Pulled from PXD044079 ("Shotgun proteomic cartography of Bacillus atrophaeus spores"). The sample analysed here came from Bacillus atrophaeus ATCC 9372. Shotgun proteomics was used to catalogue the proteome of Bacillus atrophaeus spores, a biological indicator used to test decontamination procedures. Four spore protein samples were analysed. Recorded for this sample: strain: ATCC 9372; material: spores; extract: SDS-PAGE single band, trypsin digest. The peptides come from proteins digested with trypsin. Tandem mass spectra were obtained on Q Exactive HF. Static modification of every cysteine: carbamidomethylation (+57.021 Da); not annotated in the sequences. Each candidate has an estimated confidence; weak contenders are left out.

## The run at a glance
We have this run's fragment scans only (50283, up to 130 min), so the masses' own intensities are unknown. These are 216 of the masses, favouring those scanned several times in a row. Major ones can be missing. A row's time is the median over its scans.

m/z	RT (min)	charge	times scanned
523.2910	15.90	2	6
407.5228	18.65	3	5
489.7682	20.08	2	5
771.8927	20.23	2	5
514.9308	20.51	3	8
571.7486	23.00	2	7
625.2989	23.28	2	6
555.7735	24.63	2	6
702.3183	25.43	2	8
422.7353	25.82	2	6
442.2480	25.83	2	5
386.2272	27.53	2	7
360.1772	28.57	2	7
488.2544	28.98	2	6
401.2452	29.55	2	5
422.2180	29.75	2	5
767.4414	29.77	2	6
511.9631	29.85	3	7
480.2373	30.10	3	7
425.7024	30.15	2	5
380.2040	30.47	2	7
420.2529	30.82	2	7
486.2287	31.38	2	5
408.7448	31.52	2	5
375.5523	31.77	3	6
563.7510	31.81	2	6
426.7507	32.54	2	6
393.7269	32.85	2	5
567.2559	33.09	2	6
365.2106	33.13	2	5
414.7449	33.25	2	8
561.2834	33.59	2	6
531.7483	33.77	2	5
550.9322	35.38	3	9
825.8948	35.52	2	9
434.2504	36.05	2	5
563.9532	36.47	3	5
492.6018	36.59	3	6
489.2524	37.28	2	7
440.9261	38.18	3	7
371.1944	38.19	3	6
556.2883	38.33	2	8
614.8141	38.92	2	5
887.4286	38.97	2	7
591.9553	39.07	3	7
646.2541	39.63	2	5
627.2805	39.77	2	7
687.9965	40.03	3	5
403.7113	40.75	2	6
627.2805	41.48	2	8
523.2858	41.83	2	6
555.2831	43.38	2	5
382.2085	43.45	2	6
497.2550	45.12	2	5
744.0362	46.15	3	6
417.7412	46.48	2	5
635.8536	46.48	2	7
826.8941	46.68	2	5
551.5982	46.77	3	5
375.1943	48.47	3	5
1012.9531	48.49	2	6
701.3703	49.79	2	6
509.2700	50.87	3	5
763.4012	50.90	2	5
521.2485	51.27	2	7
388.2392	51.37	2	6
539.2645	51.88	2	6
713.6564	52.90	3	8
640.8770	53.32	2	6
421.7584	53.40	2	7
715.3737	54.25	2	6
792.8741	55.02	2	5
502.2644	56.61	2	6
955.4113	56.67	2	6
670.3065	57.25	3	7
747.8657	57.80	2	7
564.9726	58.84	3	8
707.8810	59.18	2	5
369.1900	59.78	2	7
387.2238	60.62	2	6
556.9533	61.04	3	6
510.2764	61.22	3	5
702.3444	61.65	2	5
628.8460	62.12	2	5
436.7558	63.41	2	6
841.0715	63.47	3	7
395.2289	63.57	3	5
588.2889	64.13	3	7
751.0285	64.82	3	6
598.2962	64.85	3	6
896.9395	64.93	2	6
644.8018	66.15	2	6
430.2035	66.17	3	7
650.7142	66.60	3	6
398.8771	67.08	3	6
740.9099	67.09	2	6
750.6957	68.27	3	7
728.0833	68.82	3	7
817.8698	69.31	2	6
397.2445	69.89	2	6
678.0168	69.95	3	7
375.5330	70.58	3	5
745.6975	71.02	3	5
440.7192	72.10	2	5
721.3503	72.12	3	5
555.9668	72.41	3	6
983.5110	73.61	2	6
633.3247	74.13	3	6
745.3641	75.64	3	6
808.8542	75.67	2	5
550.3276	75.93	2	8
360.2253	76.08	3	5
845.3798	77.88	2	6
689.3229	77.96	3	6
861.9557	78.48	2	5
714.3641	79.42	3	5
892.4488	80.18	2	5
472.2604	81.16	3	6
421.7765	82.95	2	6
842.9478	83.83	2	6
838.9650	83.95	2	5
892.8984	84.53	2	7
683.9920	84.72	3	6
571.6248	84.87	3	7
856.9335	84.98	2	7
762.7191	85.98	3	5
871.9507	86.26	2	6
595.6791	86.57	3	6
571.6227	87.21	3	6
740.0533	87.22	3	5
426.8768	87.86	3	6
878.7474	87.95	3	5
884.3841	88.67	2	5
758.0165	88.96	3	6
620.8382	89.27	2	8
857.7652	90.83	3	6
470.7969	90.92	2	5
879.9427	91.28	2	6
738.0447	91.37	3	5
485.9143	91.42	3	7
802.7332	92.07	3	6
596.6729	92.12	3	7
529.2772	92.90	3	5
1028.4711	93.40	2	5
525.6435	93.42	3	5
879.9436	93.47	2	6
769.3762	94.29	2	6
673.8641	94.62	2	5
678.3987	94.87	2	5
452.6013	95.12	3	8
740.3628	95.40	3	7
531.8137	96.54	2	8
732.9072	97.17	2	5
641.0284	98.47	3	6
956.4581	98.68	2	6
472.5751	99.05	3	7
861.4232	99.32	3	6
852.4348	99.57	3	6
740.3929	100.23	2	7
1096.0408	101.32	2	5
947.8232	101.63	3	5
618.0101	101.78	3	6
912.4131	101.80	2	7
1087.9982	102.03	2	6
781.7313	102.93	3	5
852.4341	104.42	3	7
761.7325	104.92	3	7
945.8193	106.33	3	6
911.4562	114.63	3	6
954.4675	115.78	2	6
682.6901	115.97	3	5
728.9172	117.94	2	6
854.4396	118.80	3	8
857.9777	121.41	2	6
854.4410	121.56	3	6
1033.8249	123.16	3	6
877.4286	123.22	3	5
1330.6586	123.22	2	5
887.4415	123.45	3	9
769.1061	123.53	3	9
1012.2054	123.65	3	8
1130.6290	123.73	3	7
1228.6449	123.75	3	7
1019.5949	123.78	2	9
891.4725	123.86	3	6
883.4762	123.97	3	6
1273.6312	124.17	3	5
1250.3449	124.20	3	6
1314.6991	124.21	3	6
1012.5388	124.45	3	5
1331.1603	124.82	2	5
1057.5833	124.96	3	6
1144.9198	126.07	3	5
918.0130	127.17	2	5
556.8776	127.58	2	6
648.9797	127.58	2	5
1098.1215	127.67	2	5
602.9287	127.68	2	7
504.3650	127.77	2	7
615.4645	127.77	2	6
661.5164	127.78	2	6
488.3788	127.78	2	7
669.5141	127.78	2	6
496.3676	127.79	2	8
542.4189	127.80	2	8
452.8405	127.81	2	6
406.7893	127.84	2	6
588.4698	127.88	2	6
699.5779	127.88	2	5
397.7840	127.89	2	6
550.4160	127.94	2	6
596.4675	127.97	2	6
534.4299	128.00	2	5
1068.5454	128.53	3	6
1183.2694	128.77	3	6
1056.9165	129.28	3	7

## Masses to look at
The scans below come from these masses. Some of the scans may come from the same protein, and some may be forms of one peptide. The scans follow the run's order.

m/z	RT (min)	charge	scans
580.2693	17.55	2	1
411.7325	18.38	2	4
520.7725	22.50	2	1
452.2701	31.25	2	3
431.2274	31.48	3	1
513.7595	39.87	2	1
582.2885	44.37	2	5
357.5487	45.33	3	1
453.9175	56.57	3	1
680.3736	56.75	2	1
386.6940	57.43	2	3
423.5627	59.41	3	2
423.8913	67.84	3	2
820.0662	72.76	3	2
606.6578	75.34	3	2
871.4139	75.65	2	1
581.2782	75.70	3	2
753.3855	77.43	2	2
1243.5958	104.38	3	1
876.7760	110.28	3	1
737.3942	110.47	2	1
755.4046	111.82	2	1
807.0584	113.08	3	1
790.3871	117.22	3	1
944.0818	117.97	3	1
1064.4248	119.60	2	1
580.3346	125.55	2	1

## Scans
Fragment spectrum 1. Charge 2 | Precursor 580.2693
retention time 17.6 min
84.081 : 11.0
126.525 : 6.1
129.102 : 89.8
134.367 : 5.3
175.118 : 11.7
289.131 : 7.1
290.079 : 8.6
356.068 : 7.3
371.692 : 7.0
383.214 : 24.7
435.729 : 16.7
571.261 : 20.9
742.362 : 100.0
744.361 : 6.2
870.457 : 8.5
Ions assigned: 175.118 = y1 +R | 383.214 = y3 +AH | 742.362 = y6 +PFD | 870.457 = y7 +K | 435.729 = y7++ | 290.079 = b2 +EC | 571.261 = precursor-H2O++ | 289.131 = int. CK | 84.081 = immonium K-NH3
Best candidate: ECKPFDAHR (0.99)
Source protein: 3-oxoacyl-(Acyl-carrier-protein) synthase 2 (BATR1942_00925, A0ABM5LTI8)

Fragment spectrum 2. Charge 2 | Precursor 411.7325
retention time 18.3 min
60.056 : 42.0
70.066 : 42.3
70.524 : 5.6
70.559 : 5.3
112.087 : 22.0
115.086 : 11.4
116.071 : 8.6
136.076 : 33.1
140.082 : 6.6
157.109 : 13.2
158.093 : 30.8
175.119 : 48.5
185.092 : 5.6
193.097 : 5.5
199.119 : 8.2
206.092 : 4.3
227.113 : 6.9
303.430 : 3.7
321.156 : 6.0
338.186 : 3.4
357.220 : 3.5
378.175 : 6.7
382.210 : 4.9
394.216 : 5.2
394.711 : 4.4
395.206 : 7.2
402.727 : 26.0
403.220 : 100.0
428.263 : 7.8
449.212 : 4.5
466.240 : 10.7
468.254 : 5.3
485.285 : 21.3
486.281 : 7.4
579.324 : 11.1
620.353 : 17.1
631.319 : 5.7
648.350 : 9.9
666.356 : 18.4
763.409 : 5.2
Ions assigned: 175.119 = y1 +R | 338.186 = y2 +Y | 395.206 = y3 +G | 466.240 = y4 +A | 579.324 = y5 +I | 666.356 = y6 +S | 357.220 = b3 +RSI | 428.263 = b4 +A | 485.285 = b5 +G | 648.350 = b6 +Y | 157.109 = y1-H2O | 158.093 = y1-NH3 | 321.156 = y2-NH3 | 378.175 = y3-NH3 | 449.212 = y4-NH3 | 227.113 = b2-NH3 | 468.254 = b5-NH3 | 631.319 = b6-NH3 | 620.353 = a6 | 402.727 = precursor-H2O++ | 403.220 = precursor-NH3++ | 112.087 = immonium R-NH3 | 136.076 = immonium Y
Best candidate: RSIAGYR (0.99)
Source protein: Transporter (BATR1942_10315, A0ABM5LYM9)

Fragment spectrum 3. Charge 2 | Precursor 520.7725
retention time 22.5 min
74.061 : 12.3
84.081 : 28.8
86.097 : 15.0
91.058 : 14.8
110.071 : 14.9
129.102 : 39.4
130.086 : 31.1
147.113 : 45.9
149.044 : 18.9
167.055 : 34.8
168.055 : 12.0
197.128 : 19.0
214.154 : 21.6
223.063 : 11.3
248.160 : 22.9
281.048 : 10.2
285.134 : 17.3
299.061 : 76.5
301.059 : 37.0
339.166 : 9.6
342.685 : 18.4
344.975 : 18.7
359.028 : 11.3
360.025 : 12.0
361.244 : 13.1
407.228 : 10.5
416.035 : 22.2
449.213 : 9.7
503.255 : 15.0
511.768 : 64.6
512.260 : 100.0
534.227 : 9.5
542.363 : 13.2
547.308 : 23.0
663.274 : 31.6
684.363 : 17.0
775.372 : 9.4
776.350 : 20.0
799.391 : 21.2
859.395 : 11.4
Ions assigned: 147.113 = y1 +K | 248.160 = y2 +T | 361.244 = y3 +L | 547.308 = y5 +GE | 684.363 = y6 +H | 342.685 = y6++ | 799.391 = y7 +D | 129.102 = y1-H2O | 130.086 = y1-NH3 | 339.166 = b3-H2O | 534.227 = b5-NH3 | 663.274 = b6-NH3 | 775.372 = b7-H2O | 776.350 = b7-NH3 | 214.154 = a2 | 511.768 = precursor-H2O++ | 512.260 = precursor-NH3++ | 74.061 = immonium T | 84.081 = immonium K-NH3 | 86.097 = immonium L/I | 110.071 = immonium H
Best candidate: QLDHGELTK (0.99)
Source protein: Phosphoglycolate phosphatase (BATR1942_02215, A0ABN3Z614)

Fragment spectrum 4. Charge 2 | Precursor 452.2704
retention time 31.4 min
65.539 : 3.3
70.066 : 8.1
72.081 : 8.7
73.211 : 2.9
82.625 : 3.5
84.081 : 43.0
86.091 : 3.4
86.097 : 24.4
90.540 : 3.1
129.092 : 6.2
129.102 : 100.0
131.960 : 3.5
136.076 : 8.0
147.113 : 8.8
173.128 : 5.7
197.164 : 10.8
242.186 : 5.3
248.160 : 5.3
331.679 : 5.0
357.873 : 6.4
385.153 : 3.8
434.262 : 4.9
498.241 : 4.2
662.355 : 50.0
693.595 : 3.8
Ions assigned: 147.113 = y1 +K | 434.262 = y4 +SSI | 662.355 = y6 +PM | 331.679 = y6++ | 242.186 = b2 +KI | 129.102 = y1-H2O | 70.066 = immonium P | 84.081 = immonium K-NH3 | 86.097 = immonium L/I
Best candidate: KIPMSSIK (0.90)
Source protein: 3-oxoacyl-(Acyl-carrier-protein) synthase 2 (BATR1942_00925, A0ABM5LTI8)

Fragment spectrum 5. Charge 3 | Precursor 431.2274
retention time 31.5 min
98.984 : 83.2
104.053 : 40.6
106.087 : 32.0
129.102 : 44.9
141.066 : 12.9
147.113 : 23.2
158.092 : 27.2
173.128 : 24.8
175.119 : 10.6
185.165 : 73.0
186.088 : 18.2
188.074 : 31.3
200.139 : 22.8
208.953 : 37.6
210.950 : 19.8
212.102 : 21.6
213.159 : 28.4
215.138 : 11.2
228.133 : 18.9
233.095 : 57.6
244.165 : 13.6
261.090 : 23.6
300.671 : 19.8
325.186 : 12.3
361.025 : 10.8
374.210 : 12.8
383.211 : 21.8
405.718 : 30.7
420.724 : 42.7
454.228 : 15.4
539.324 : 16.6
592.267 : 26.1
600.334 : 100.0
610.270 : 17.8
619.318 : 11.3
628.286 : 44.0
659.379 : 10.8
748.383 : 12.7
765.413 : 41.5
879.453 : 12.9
Ions assigned: 147.113 = y1 +K | 539.324 = y4 +TYK | 765.413 = y6 +PE | 383.211 = y6++ | 879.453 = y7 +N | 186.088 = b2 +NA | 129.102 = y1-H2O | 748.383 = y6-NH3 | 158.092 = a2
Best candidate: NANLNPETYKK (0.99)
Source protein: 3-oxoacyl-(Acyl-carrier-protein) synthase 2 (BATR1942_00925, A0ABM5LTI8)

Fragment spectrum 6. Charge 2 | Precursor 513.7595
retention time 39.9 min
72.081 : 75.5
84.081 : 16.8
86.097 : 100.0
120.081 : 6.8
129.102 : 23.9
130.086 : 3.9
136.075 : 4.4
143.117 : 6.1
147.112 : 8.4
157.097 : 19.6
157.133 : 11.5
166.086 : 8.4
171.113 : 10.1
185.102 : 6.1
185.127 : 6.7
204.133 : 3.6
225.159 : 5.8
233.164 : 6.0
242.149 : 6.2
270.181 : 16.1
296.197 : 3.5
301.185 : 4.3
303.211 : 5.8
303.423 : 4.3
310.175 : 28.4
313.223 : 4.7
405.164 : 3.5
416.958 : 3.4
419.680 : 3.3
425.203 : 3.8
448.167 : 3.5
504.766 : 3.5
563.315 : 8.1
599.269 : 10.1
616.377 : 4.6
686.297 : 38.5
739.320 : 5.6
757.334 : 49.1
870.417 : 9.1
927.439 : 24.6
Ions assigned: 147.112 = y1 +K | 310.175 = y2 +Y | 425.203 = y3 +D | 599.269 = y5 +SS | 686.297 = y6 +S | 757.334 = y7 +A | 870.417 = y8 +L | 927.439 = y9 +G | 157.097 = b2 +VG | 270.181 = b3 +L | 130.086 = y1-NH3 | 739.320 = y7-H2O | 129.102 = a2 | 143.117 = int. GL-CO | 157.133 = int. LA-CO | 171.113 = int. GL | 185.127 = int. LA | 242.149 = int. GLA | 72.081 = immonium V | 84.081 = immonium K-NH3 | 86.097 = immonium L/I | 136.075 = immonium Y
Best candidate: VGLASSSDYK (0.99)
Source protein: Phosphoglycolate phosphatase (BATR1942_02215, A0ABN3Z614)

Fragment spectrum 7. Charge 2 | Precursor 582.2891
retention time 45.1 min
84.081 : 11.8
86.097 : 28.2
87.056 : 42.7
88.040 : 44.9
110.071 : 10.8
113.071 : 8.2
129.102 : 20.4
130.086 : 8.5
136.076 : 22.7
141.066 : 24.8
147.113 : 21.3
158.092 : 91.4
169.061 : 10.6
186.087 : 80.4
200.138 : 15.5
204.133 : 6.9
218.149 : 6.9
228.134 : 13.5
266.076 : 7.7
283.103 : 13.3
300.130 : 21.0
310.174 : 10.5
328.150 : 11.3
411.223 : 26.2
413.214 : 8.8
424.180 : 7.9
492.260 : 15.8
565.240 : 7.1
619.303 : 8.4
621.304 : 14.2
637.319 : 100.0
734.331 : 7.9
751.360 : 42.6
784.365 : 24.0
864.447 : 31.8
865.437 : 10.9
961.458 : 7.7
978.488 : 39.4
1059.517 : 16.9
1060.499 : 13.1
Relative to scan 5, this peptide measures about 128.10 Da lighter. Shared peaks include scan 5's b2 and y1. Moved by the same mass: scan 5's y4 to 411.223 (y3 here), y6 to 637.319 (y5 here), y7 to 751.360 (y6 here).
Ions assigned: 147.113 = y1 +K | 310.174 = y2 +Y | 411.223 = y3 +T | 637.319 = y5 +PE | 751.360 = y6 +N | 864.447 = y7 +L | 978.488 = y8 +N | 186.087 = b2 +NA | 300.130 = b3 +N | 413.214 = b4 +L | 129.102 = y1-H2O | 130.086 = y1-NH3 | 619.303 = y5-H2O | 734.331 = y6-NH3 | 961.458 = y8-NH3 | 169.061 = b2-NH3 | 283.103 = b3-NH3 | 87.056 = a1 | 158.092 = a2 | 200.138 = int. NL-CO | 228.134 = int. NL | 328.150 = int. PET | 84.081 = immonium K-NH3 | 86.097 = immonium L/I | 136.076 = immonium Y
Best candidate: NANLNPETYK (0.99)
Source protein: 3-oxoacyl-(Acyl-carrier-protein) synthase 2 (BATR1942_00925, A0ABM5LTI8)

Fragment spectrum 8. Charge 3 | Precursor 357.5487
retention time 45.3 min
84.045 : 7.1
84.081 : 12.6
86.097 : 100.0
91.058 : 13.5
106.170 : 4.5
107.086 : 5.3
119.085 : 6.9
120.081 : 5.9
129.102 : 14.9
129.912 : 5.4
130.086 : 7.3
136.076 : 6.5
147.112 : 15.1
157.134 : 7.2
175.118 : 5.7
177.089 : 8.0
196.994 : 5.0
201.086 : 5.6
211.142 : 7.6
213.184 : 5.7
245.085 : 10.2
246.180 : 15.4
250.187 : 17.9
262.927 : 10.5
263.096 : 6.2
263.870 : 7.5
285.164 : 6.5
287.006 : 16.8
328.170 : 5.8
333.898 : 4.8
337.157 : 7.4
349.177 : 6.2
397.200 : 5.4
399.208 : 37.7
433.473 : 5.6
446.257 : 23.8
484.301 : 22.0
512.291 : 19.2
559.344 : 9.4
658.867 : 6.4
Ions assigned: 147.112 = y1 +K | 246.180 = y2 +V | 446.257 = y4 +AE | 559.344 = y5 +L | 285.164 = b3 +RGA | 399.208 = b4 +N | 512.291 = b5 +I | 129.102 = y1-H2O | 130.086 = y1-NH3 | 201.086 = int. AE | 84.045 = immonium E-H2O | 84.081 = immonium K-NH3 | 86.097 = immonium L/I
Best candidate: RGANILAEVK (0.99)
Source protein: 3-oxoacyl-(Acyl-carrier-protein) synthase 2 (BATR1942_00925, A0ABM5LTI8)

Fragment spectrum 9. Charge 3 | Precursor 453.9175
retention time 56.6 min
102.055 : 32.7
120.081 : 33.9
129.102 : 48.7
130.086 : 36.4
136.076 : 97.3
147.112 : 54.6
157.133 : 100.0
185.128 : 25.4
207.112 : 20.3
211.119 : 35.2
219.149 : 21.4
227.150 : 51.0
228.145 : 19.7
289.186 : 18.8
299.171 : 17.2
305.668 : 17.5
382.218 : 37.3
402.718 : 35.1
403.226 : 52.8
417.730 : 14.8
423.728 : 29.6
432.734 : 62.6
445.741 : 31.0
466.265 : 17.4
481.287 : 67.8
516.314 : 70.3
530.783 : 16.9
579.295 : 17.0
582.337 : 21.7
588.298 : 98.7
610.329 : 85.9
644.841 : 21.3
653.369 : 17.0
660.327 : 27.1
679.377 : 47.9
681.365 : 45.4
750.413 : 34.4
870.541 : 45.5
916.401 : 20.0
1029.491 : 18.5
Ions assigned: 147.112 = y1 +K | 289.186 = y3 +AA | 403.226 = y4 +N | 516.314 = y5 +L | 679.377 = y6 +Y | 750.413 = y7 +A | 228.145 = b2 +AR | 382.218 = b4 +PG | 481.287 = b5 +V | 610.329 = b6 +E | 305.668 = b6++ | 681.365 = b7 +A | 129.102 = y1-H2O | 130.086 = y1-NH3 | 211.119 = b2-NH3 | 582.337 = a6 | 653.369 = a7 | 299.171 = int. LNA | 102.055 = immonium E | 136.076 = immonium Y
Best candidate: ARPGVEAYLNAAK (0.99)
Source protein: Phosphoglycolate phosphatase (BATR1942_02215, A0ABN3Z614)

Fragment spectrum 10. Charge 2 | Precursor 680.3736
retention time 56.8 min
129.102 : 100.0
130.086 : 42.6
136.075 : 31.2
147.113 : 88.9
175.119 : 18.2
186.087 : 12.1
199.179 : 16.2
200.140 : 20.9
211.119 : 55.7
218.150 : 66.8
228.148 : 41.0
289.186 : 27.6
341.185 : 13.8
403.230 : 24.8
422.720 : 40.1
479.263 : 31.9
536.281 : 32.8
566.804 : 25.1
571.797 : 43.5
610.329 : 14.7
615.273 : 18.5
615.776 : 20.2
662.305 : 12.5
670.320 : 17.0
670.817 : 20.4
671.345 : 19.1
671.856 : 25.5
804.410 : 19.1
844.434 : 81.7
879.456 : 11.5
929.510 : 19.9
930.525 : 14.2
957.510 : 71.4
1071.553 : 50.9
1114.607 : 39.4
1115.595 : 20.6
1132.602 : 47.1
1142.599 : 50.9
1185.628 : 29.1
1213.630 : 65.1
Same neutral mass as scan 9, at another charge and at about the same time. The peaks in common include scan 9's b2, b6, y1, y3 and y4.
Ions assigned: 147.113 = y1 +K | 218.150 = y2 +A | 289.186 = y3 +A | 403.230 = y4 +N | 879.456 = y8 | 1132.602 = y11 +PGV | 566.804 = y11++ | 228.148 = b2 +AR | 610.329 = b6 | 341.185 = b7++ +A | 844.434 = b8 +Y | 422.720 = b8++ | 957.510 = b9 +L | 479.263 = b9++ | 1071.553 = b10 +N | 536.281 = b10++ | 1142.599 = b11 +A | 571.797 = b11++ | 1213.630 = b12 +A | 129.102 = y1-H2O | 130.086 = y1-NH3 | 200.140 = y2-H2O | 1114.607 = y11-H2O | 211.119 = b2-NH3 | 671.856 = precursor-NH3++ | 186.087 = int. NA | 136.075 = immonium Y
Best candidate: ARPGVEAYLNAAK (0.99)
Source protein: Phosphoglycolate phosphatase (BATR1942_02215, A0ABN3Z614)

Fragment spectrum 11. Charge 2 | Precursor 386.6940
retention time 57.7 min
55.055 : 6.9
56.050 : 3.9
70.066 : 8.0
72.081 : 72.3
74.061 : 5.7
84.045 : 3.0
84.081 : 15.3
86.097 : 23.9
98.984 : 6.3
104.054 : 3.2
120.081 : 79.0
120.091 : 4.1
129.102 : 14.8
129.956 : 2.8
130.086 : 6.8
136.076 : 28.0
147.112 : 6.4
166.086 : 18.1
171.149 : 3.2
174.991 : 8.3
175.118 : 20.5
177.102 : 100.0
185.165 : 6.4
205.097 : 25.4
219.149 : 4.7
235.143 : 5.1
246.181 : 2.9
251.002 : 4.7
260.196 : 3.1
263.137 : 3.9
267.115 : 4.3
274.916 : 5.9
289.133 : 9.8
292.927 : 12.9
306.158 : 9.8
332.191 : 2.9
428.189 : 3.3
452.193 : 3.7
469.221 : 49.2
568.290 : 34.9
Ions assigned: no ion series assigned
Best candidate: no reliable match

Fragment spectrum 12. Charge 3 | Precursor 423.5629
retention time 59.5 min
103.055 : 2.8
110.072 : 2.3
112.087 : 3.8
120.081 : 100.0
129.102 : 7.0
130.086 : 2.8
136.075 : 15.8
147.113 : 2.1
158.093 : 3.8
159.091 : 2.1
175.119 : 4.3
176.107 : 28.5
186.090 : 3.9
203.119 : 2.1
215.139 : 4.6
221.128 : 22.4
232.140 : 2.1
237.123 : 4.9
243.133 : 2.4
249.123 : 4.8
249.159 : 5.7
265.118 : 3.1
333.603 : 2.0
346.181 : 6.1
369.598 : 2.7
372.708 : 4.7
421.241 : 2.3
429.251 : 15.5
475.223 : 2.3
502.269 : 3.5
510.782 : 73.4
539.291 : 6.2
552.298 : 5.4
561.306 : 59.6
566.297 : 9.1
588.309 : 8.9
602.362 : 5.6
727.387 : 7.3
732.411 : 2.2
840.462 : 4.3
Ions assigned: 175.119 = y1 +R | 232.140 = y2 +G | 346.181 = y3 +N | 475.223 = y4 +E | 588.309 = y5 +L | 372.708 = y6++ +R | 429.251 = y7++ +I | 510.782 = y8++ +Y | 561.306 = y9++ +T | 249.123 = b2 +FT | 158.093 = y1-NH3 | 727.387 = y6-NH3 | 840.462 = y7-NH3 | 502.269 = y8-NH3++ | 552.298 = y9-H2O++ | 221.128 = a2 | 215.139 = int. LE-CO | 237.123 = int. TY-CO | 243.133 = int. LE | 265.118 = int. TY | 112.087 = immonium R-NH3 | 120.081 = immonium F | 136.075 = immonium Y
Best candidate: FTYIRLENGR (0.99)
Source protein: Transporter (BATR1942_10315, A0ABM5LYM9)

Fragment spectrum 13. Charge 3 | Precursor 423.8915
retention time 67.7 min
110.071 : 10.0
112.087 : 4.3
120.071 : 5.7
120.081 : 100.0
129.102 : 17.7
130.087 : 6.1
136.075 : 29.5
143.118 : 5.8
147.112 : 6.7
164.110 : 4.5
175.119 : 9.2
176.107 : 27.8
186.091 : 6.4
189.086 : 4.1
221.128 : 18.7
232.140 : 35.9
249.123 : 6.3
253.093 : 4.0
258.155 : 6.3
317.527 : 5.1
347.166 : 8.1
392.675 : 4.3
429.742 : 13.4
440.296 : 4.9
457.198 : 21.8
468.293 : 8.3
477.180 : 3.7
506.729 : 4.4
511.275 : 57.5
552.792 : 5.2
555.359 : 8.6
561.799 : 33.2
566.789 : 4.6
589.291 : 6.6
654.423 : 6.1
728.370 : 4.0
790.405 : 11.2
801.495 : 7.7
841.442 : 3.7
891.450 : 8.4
Compared with scan 12, the neutral mass is about 0.99 Da heavier. Recurring here: that scan's b2, y1 and y2. Shifted by that mass, divided by the ion's charge: that scan's y3 to 347.166, y5 to 589.291, y7++ to 429.742, y8++ to 511.275, y9++ to 561.799.
Ions assigned: 175.119 = y1 +R | 232.140 = y2 +G | 347.166 = y3 +N(+0.98) | 589.291 = y5 +LE | 429.742 = y7++ +IR | 511.275 = y8++ +Y | 561.799 = y9++ +T | 249.123 = b2 +FT | 728.370 = y6-NH3 | 841.442 = y7-NH3 | 552.792 = y9-H2O++ | 221.128 = a2 | 112.087 = immonium R-NH3 | 120.081 = immonium F | 136.075 = immonium Y
Best candidate: FTYIRLEN(+0.98)GR (0.99)
Source protein: Transporter (BATR1942_10315, A0ABM5LYM9)

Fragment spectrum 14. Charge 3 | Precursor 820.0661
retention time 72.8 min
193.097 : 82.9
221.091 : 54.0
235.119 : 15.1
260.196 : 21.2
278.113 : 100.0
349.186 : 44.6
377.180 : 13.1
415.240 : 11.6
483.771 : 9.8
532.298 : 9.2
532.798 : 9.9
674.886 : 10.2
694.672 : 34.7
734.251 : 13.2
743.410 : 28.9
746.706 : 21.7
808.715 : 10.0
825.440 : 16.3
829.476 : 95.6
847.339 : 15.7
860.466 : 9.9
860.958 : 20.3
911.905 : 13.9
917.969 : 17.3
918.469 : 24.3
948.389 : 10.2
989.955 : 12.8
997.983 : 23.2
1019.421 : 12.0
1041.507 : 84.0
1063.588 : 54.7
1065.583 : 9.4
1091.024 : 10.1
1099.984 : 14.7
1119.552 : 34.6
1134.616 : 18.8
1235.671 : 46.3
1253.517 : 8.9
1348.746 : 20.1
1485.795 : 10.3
Ions assigned: 260.196 = y2 +IK | 829.476 = y8 | 415.240 = y8++ | 483.771 = y9++ +H | 1063.588 = y10 +P | 532.298 = y10++ | 1134.616 = y11 +A | 1235.671 = y12 +T | 1348.746 = y13 +I | 674.886 = y13++ | 1485.795 = y14 +H | 743.410 = y14++ | 860.466 = y16++ +AY | 917.969 = y17++ +D | 997.983 = y18++ +C | 1041.507 = y19++ +S | 1091.024 = y20++ +V | 1119.552 = y21++ +G | 746.706 = y21+++ | 221.091 = b2 +GY | 278.113 = b3 +G | 377.180 = b4 +V | 1099.984 = b21++ | 911.905 = b17-H2O++ | 193.097 = a2 | 349.186 = a4 | 235.119 = int. PH | 532.798 = y10++ isotope | 918.469 = y17++ isotope
Best candidate: GYGVSCDAYHITAPHPNSTGIIK (0.99)
Source protein: 3-oxoacyl-(Acyl-carrier-protein) synthase 2 (BATR1942_00925, A0ABM5LTI8)

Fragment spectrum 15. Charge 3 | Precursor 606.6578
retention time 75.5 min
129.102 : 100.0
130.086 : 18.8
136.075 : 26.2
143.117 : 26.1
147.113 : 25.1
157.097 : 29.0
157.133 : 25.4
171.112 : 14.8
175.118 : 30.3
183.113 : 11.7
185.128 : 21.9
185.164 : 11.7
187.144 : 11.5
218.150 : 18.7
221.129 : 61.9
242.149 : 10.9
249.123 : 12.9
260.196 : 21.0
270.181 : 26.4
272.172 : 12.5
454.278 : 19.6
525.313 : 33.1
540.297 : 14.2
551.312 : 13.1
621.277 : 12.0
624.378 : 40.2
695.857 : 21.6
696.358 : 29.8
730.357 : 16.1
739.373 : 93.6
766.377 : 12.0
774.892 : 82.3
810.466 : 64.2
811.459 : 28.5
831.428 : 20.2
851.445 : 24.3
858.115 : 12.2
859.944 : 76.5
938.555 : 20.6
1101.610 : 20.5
Compared with scan 6, this peptide measures about 791.45 Da heavier. Recurring here: scan 6's b2, b3 and y1. Moved by the same mass: scan 6's y2 to 1101.610 (y9 here).
Ions assigned: 147.113 = y1 +K | 260.196 = y2 +L | 454.278 = y4 +GH | 525.313 = y5 +A | 624.378 = y6 +V | 810.466 = y7 +W | 938.555 = y8 +K | 1101.610 = y9 +Y | 551.312 = y9++ | 695.857 = y12++ +SSD | 739.373 = y13++ +S | 774.892 = y14++ +A | 831.428 = y15++ +L | 859.944 = y16++ +G | 157.097 = b2 +VG | 270.181 = b3 +L | 130.086 = y1-NH3 | 766.377 = y14-NH3++ | 129.102 = a2 | 143.117 = int. GL-CO | 157.133 = int. LA-CO | 171.112 = int. GL | 185.128 = int. LA | 242.149 = int. GLA | 136.075 = immonium Y | 696.358 = y12++ isotope
Best candidate: VGLASSSDYKWVAGHLK (0.99)
Source protein: Phosphoglycolate phosphatase (BATR1942_02215, A0ABN3Z614)

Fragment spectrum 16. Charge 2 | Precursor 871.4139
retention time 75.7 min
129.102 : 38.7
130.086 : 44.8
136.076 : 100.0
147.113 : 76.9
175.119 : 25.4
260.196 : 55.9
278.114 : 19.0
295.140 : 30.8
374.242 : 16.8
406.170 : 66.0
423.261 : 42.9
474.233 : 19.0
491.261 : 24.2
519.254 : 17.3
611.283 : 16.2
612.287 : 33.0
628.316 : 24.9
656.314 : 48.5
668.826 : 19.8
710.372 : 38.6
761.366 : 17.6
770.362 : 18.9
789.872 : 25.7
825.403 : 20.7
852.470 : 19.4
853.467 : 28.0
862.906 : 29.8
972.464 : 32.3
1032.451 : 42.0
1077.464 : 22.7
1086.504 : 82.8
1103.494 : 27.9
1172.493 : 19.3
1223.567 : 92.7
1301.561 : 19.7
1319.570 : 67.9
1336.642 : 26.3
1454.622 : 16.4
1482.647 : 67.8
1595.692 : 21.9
Ions assigned: 147.113 = y1 +K | 260.196 = y2 +I | 423.261 = y3 +Y | 710.372 = y6 +ASE | 825.403 = y7 +D | 972.464 = y8 +F | 1086.504 = y9 +N | 1223.567 = y10 +H | 612.287 = y10++ | 1336.642 = y11 +I | 668.826 = y11++ | 761.366 = y13++ +GQ | 789.872 = y14++ +G | 278.114 = b3 +YGG | 406.170 = b4 +Q | 519.254 = b5 +I | 656.314 = b6 +H | 770.362 = b7 +N | 1032.451 = b9 +FD | 1103.494 = b10 +A | 1319.570 = b12 +SE | 1482.647 = b13 +Y | 1595.692 = b14 +I | 129.102 = y1-H2O | 130.086 = y1-NH3 | 1172.493 = b11-H2O | 1301.561 = b12-H2O | 491.261 = a5 | 628.316 = a6 | 1454.622 = a13 | 862.906 = precursor-NH3++ | 136.076 = immonium Y
Best candidate: YGGQIHNFDASEYIK (0.99)
Source protein: 3-oxoacyl-(Acyl-carrier-protein) synthase 2 (BATR1942_00925, A0ABM5LTI8)

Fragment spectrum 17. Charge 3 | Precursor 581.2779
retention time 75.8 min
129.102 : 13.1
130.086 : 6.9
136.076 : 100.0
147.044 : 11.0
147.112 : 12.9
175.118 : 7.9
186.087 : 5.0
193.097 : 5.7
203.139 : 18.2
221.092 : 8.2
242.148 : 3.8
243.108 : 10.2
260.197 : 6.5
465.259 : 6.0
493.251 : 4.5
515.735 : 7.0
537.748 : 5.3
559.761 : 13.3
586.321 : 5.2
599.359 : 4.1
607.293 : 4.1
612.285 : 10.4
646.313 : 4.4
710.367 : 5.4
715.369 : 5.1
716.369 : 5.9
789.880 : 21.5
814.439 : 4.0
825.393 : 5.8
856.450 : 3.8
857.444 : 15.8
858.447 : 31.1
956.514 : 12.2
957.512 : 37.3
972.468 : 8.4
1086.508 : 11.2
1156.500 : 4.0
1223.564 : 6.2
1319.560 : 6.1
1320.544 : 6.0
The same neutral mass as scan 16, at another charge and at about the same time. The peaks in common include that scan's y2, y6, y7, y8, y9, y10, y10++ and y14++.
Ions assigned: 147.112 = y1 +K | 260.197 = y2 +I | 710.367 = y6 | 825.393 = y7 +D | 972.468 = y8 +F | 1086.508 = y9 +N | 1223.564 = y10 +H | 612.285 = y10++ | 789.880 = y14++ | 221.092 = b2 +YG | 1319.560 = b12 | 129.102 = y1-H2O | 130.086 = y1-NH3 | 193.097 = a2 | 186.087 = int. GQ | 242.148 = int. QI | 243.108 = int. GGQ | 493.251 = int. QIHN | 136.076 = immonium Y
Best candidate: YGGQIHNFDASEYIK (0.99)
Source protein: 3-oxoacyl-(Acyl-carrier-protein) synthase 2 (BATR1942_00925, A0ABM5LTI8)

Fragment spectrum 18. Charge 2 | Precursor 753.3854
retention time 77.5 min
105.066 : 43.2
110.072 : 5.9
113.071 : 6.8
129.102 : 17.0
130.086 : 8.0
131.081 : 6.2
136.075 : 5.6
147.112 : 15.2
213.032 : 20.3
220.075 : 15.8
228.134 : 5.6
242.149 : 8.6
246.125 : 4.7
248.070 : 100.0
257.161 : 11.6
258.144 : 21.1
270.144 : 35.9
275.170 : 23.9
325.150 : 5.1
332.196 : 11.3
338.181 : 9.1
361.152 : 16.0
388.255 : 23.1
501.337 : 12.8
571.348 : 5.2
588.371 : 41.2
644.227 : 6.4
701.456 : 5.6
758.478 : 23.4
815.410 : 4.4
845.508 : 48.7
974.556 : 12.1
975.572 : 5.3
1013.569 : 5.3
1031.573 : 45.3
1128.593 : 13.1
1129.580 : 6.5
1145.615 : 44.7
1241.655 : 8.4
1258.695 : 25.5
Ions assigned: 147.112 = y1 +K | 275.170 = y2 +Q | 388.255 = y3 +I | 501.337 = y4 +L | 588.371 = y5 +S | 701.456 = y6 +I | 758.478 = y7 +G | 845.508 = y8 +S | 974.556 = y9 +E | 1031.573 = y10 +G | 1145.615 = y11 +N | 1258.695 = y12 +L | 248.070 = b2 +SC | 361.152 = b3 +L | 129.102 = y1-H2O | 130.086 = y1-NH3 | 257.161 = y2-H2O | 258.144 = y2-NH3 | 571.348 = y5-NH3 | 1013.569 = y10-H2O | 1128.593 = y11-NH3 | 644.227 = b6-NH3 | 220.075 = a2 | 228.134 = int. LN | 242.149 = int. IQ
Best candidate: SCLNGESGISLIQK (0.99)
Source protein: 3-oxoacyl-(Acyl-carrier-protein) synthase 2 (BATR1942_00925, A0ABM5LTI8)

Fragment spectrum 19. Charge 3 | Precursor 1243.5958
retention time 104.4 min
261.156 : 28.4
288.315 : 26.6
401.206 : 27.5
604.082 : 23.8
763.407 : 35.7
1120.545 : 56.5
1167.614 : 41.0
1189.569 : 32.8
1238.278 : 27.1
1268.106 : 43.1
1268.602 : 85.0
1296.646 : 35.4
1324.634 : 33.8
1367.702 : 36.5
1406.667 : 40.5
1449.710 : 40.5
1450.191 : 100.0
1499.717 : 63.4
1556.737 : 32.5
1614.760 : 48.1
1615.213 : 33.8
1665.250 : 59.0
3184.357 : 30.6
Ions assigned: 261.156 = y2 +NK | 763.407 = y6 | 1167.614 = y10 | 1296.646 = y11 +E | 1367.702 = y12 +A | 1120.545 = y21++ | 1268.106 = y24++ +SAH | 1324.634 = y25++ +I | 1449.710 = y27++ +SY | 1556.737 = y29++ +DV | 401.206 = b4 | 1268.602 = y24++ isotope
Best candidate: ADITTDDVSYISAHGTGTQANDKAESFAVNQLFNK (0.90)
Source protein: 3-oxoacyl-(Acyl-carrier-protein) synthase 2 (BATR1942_00925, A0ABM5LTI8)

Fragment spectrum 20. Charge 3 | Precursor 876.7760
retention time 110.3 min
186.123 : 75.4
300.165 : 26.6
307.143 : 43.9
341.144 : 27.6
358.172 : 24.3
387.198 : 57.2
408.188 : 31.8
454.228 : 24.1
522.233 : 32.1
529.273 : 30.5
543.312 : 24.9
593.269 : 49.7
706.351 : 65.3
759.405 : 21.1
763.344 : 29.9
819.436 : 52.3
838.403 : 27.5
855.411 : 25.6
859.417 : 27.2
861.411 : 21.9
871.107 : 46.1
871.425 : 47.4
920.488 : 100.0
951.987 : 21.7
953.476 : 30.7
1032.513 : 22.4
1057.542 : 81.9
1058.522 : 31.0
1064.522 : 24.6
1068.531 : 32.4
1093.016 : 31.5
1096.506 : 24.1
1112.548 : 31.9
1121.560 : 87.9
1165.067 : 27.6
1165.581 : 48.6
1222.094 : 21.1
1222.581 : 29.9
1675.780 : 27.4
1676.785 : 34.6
Ions assigned: 307.143 = y2 +CK | 408.188 = y3 +T | 522.233 = y4 +N | 593.269 = y5 +A | 706.351 = y6 +L | 819.436 = y7 +I | 920.488 = y8 +T | 1057.542 = y9 +H | 529.273 = y9++ | 1675.780 = y14 | 838.403 = y14++ | 1121.560 = y19++ | 1165.067 = y20++ +S | 1222.094 = y21++ +N | 186.123 = b2 +GK | 300.165 = b3 +N | 387.198 = b4 +S | 1068.531 = b10 | 1064.522 = y18-NH3++ | 1112.548 = y19-H2O++ | 953.476 = b17-NH3++ | 871.107 = precursor-NH3+++ | 341.144 = int. PEN | 454.228 = int. PENL | 1676.785 = y14 isotope
Best candidate: GKNSPENLIDQDFLHTILANTCK (0.99)
Source protein: 3-oxoacyl-(Acyl-carrier-protein) synthase 2 (BATR1942_00925, A0ABM5LTI8)

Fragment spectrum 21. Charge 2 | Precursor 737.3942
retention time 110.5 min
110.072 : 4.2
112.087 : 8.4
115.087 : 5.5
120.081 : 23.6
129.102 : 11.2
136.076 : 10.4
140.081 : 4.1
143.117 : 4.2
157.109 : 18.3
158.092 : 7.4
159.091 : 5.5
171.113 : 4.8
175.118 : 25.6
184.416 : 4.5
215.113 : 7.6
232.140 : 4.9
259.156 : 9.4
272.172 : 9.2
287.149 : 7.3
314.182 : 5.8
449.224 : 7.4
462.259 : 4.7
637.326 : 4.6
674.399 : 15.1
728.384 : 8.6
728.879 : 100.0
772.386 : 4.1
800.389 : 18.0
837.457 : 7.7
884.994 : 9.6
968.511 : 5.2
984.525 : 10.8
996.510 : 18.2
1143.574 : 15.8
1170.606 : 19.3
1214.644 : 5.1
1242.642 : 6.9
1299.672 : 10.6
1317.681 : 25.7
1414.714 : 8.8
Ions assigned: 175.118 = y1 +R | 232.140 = y2 +G | 674.399 = y6 | 837.457 = y7 +Y | 984.525 = y8 +F | 1170.606 = y9 +W | 1317.681 = y10 +F | 637.326 = b4 | 800.389 = b5 +Y | 449.224 = b6++ +P | 996.510 = b7 +V | 1143.574 = b8 +F | 1242.642 = b9 +V | 1299.672 = b10 +G | 157.109 = y1-H2O | 158.092 = y1-NH3 | 215.113 = y2-NH3 | 314.182 = y3-NH3 | 287.149 = b2-NH3 | 462.259 = a3 | 968.511 = a7 | 1214.644 = a9 | 728.384 = precursor-H2O++ | 728.879 = precursor-NH3++ | 112.087 = immonium R-NH3 | 120.081 = immonium F | 136.076 = immonium Y | 159.091 = immonium W
Best candidate: RFWFYPVFVGR (0.99)
Source protein: Transporter (BATR1942_10315, A0ABM5LYM9)

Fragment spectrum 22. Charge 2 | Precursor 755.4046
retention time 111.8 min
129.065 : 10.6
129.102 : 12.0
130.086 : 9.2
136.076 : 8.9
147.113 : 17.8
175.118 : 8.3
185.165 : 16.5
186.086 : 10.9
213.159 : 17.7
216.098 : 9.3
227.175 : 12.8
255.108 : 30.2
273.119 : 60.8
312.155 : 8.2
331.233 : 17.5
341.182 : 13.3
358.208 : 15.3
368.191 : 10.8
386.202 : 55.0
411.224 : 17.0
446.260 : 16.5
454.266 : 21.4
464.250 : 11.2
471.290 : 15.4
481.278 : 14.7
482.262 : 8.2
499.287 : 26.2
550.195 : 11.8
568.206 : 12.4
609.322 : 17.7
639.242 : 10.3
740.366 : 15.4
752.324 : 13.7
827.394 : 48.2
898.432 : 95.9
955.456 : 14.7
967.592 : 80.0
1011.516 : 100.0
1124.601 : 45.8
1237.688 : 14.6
Ions assigned: 147.113 = y1 +K | 331.233 = y3 +AI | 446.260 = y4 +D | 609.322 = y5 +Y | 740.366 = y6 +M | 827.394 = y7 +S | 898.432 = y8 +A | 1011.516 = y9 +I | 1124.601 = y10 +L | 1237.688 = y11 +L | 273.119 = b3 +GSQ | 386.202 = b4 +L | 499.287 = b5 +L | 129.102 = y1-H2O | 130.086 = y1-NH3 | 255.108 = b3-H2O | 368.191 = b4-H2O | 481.278 = b5-H2O | 482.262 = b5-NH3 | 358.208 = a4 | 471.290 = a5 | 216.098 = int. SQ | 227.175 = int. LL | 136.076 = immonium Y
Best candidate: GSQLLIASMYDAIK (0.99)
Source protein: 3-oxoacyl-(Acyl-carrier-protein) synthase 2 (BATR1942_00925, A0ABM5LTI8)

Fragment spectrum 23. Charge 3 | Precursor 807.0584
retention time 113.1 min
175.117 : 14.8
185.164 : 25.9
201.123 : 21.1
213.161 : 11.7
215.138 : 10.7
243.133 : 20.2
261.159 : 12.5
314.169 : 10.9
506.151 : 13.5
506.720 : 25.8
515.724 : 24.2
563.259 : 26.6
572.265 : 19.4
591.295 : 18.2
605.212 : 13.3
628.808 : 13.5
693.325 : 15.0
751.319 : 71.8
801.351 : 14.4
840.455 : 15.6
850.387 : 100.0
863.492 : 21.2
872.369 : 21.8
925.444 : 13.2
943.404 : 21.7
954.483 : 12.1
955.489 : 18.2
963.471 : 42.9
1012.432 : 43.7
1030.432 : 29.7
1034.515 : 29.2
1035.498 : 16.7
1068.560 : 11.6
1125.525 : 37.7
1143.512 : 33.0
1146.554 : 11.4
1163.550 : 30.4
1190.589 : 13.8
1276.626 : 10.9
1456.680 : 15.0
Ions assigned: 591.295 = y5 | 751.319 = y6 +C | 850.387 = y7 +V | 963.471 = y8 +I | 1034.515 = y9 +A | 1163.550 = y10 +E | 1276.626 = y11 +L | 801.351 = b8 | 872.369 = b9 +A | 943.404 = b10 +A | 1030.432 = b11 +S | 515.724 = b11++ | 1143.512 = b12 +L | 572.265 = b12++ | 628.808 = b13++ +L | 693.325 = b14++ +E | 1456.680 = b15 +A | 1035.498 = y20-H2O++ | 1012.432 = b11-H2O | 506.720 = b11-H2O++ | 1125.525 = b12-H2O | 563.259 = b12-H2O++ | 185.164 = int. IV-CO | 201.123 = int. SL | 213.161 = int. IV | 215.138 = int. LE-CO | 243.133 = int. LE | 314.169 = int. LEA
Best candidate: SMIGHSMGAASLLEAIVCCNAVK (0.98)
Source protein: 3-oxoacyl-(Acyl-carrier-protein) synthase 2 (BATR1942_00925, A0ABM5LTI8)

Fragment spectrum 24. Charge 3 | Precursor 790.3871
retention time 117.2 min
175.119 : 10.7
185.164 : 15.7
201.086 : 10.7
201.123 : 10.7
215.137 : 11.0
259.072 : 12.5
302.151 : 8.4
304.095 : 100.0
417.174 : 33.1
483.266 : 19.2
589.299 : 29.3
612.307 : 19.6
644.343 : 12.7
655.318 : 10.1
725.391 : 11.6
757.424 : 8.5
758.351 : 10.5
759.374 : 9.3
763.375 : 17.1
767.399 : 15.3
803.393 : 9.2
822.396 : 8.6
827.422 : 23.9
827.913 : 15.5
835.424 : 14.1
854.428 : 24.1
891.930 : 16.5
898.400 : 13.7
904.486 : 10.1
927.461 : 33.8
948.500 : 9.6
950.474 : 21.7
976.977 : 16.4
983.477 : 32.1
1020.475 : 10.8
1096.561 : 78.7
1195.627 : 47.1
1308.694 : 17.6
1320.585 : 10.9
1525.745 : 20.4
Ions assigned: 483.266 = y4 | 612.307 = y5 +E | 725.391 = y6 +L | 854.428 = y7 +E | 983.477 = y8 +E | 1096.561 = y9 +L | 1195.627 = y10 +V | 1308.694 = y11 +L | 1525.745 = y13 +GC | 763.375 = y13++ | 827.422 = y15++ +GA | 891.930 = y16++ +E | 927.461 = y17++ +A | 976.977 = y18++ +V | 304.095 = b3 +DGM | 417.174 = b4 +L | 201.086 = int. AE | 302.151 = int. GML
Best candidate: DGMLVAEGAGCLVLEELEHAQK (0.99)
Source protein: 3-oxoacyl-(Acyl-carrier-protein) synthase 2 (BATR1942_00925, A0ABM5LTI8)

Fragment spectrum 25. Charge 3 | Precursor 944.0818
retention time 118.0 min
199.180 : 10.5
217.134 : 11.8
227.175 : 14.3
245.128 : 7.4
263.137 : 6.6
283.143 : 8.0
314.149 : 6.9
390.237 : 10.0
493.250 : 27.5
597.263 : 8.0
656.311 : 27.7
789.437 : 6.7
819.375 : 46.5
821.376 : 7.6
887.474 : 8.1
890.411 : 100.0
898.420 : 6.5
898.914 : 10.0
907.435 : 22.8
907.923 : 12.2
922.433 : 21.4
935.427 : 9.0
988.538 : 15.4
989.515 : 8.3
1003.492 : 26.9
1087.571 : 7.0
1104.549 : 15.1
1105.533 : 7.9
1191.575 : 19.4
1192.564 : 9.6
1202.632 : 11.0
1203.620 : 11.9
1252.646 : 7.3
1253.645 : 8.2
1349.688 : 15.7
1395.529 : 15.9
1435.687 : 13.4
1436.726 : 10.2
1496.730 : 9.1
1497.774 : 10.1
Ions assigned: 493.250 = y4 | 656.311 = y5 +Y | 819.375 = y6 +Y | 890.411 = y7 +A | 1003.492 = y8 +I | 1104.549 = y9 +T | 1191.575 = y10 +S | 1435.687 = y12 +PF | 1395.529 = b13 | 597.263 = b6-H2O | 217.134 = int. PF-CO | 245.128 = int. PF
Best candidate: NGENSICFTAGEDPFSTIAYYGFNR (0.90)
Source protein: 3-oxoacyl-(Acyl-carrier-protein) synthase 2 (BATR1942_00925, A0ABM5LTI8)

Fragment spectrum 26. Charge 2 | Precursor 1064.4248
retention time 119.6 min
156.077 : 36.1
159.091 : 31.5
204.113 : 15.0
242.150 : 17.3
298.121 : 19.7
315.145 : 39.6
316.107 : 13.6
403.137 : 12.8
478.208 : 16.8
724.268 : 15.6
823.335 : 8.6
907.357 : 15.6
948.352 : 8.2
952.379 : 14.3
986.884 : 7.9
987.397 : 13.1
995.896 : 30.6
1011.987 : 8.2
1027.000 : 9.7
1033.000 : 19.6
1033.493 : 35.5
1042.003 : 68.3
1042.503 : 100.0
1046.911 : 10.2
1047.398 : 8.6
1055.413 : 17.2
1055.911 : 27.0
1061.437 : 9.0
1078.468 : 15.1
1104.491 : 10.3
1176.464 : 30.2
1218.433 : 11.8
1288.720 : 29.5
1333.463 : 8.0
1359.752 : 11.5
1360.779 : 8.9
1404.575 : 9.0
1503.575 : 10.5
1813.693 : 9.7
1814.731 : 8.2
Ions assigned: 156.077 = y1 +H | 316.107 = y2 +C | 403.137 = y3 +S | 724.268 = y6 +SSF | 823.335 = y7 +V | 952.379 = y8 +E | 1333.463 = y11 +D(+37.95)LD | 1503.575 = y13 +GI | 1813.693 = y15 +YF | 907.357 = y15++ | 315.145 = b2 +WQ | 478.208 = b3 +Y | 948.352 = b7 | 1061.437 = b8 +L | 1176.464 = b9 +D | 1404.575 = b11 +EV | 298.121 = b2-NH3 | 1055.413 = precursor-H2O++ | 1055.911 = precursor-NH3++ | 159.091 = immonium W
Best candidate: WQYFGIDLDEVSSFSCH plus a calcium ion in place of two protons (+37.947 Da), site not determined (0.90)
Source protein: Transporter (BATR1942_10315, A0ABM5LYM9)

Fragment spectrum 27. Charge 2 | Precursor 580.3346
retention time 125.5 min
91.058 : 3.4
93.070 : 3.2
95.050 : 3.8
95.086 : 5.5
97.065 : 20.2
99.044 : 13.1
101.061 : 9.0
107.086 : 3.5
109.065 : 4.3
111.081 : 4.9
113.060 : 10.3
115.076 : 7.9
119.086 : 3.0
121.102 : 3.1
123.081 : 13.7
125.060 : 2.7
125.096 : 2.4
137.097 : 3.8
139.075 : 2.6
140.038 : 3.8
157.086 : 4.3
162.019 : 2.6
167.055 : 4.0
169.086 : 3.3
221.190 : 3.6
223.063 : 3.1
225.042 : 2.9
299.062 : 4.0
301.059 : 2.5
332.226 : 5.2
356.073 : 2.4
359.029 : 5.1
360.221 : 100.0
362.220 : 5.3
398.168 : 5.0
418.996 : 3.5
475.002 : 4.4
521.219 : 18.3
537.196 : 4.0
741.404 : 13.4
Ions assigned: no ion series assigned
Best candidate: none found

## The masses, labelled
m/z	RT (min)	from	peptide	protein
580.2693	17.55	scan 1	ECKPFDAHR	3-oxoacyl-(Acyl-carrier-protein) synthase 2 (A0ABM5LTI8)
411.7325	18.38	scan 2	RSIAGYR	Transporter (A0ABM5LYM9)
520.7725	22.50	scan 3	QLDHGELTK	Phosphoglycolate phosphatase (A0ABN3Z614)
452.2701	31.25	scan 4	KIPMSSIK	3-oxoacyl-(Acyl-carrier-protein) synthase 2 (A0ABM5LTI8)
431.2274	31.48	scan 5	NANLNPETYKK	3-oxoacyl-(Acyl-carrier-protein) synthase 2 (A0ABM5LTI8)
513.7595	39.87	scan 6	VGLASSSDYK	Phosphoglycolate phosphatase (A0ABN3Z614)
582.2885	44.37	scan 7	NANLNPETYK	3-oxoacyl-(Acyl-carrier-protein) synthase 2 (A0ABM5LTI8)
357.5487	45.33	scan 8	RGANILAEVK	3-oxoacyl-(Acyl-carrier-protein) synthase 2 (A0ABM5LTI8)
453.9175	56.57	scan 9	ARPGVEAYLNAAK	Phosphoglycolate phosphatase (A0ABN3Z614)
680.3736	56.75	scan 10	ARPGVEAYLNAAK	Phosphoglycolate phosphatase (A0ABN3Z614)
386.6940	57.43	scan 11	no label	-
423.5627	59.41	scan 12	FTYIRLENGR	Transporter (A0ABM5LYM9)
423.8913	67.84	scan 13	FTYIRLEN(+0.98)GR	Transporter (A0ABM5LYM9)
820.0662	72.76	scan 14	GYGVSCDAYHITAPHPNSTGIIK	3-oxoacyl-(Acyl-carrier-protein) synthase 2 (A0ABM5LTI8)
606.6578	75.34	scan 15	VGLASSSDYKWVAGHLK	Phosphoglycolate phosphatase (A0ABN3Z614)
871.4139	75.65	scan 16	YGGQIHNFDASEYIK	3-oxoacyl-(Acyl-carrier-protein) synthase 2 (A0ABM5LTI8)
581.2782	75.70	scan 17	YGGQIHNFDASEYIK	3-oxoacyl-(Acyl-carrier-protein) synthase 2 (A0ABM5LTI8)
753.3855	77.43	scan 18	SCLNGESGISLIQK	3-oxoacyl-(Acyl-carrier-protein) synthase 2 (A0ABM5LTI8)
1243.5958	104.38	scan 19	ADITTDDVSYISAHGTGTQANDKAESFAVNQLFNK	3-oxoacyl-(Acyl-carrier-protein) synthase 2 (A0ABM5LTI8)
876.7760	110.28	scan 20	GKNSPENLIDQDFLHTILANTCK	3-oxoacyl-(Acyl-carrier-protein) synthase 2 (A0ABM5LTI8)
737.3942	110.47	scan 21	RFWFYPVFVGR	Transporter (A0ABM5LYM9)
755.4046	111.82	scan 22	GSQLLIASMYDAIK	3-oxoacyl-(Acyl-carrier-protein) synthase 2 (A0ABM5LTI8)
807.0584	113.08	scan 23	SMIGHSMGAASLLEAIVCCNAVK	3-oxoacyl-(Acyl-carrier-protein) synthase 2 (A0ABM5LTI8)
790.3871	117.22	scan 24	DGMLVAEGAGCLVLEELEHAQK	3-oxoacyl-(Acyl-carrier-protein) synthase 2 (A0ABM5LTI8)
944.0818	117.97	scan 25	NGENSICFTAGEDPFSTIAYYGFNR	3-oxoacyl-(Acyl-carrier-protein) synthase 2 (A0ABM5LTI8)
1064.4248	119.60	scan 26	WQYFGIDLDEVSSFSCH with a calcium ion in place of two protons (+37.947 Da); the site is not settled	Transporter (A0ABM5LYM9)
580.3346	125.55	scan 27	no label	-

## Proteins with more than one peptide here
- Scans 1, 4, 5, 7, 8, 14, 16, 17, 18, 19, 20, 22, 23, 24 and 25: 14 peptides of 3-oxoacyl-(Acyl-carrier-protein) synthase 2 (BATR1942_00925, A0ABM5LTI8). These scans cover residues 25-38, 48-62, 72-96, 120-142, 173-197, 205-268 and 277-342 of its 399 residues.
- Scans 2, 12, 13, 21 and 26: 4 peptides of Transporter (BATR1942_10315, A0ABM5LYM9). These scans cover residues 74-101 and 109-125 of its 125 residues.
- Scans 3, 6, 9, 10 and 15: 4 peptides of Phosphoglycolate phosphatase (BATR1942_02215, A0ABN3Z614). These scans cover residues 63-71, 86-98 and 104-120 of its 220 residues.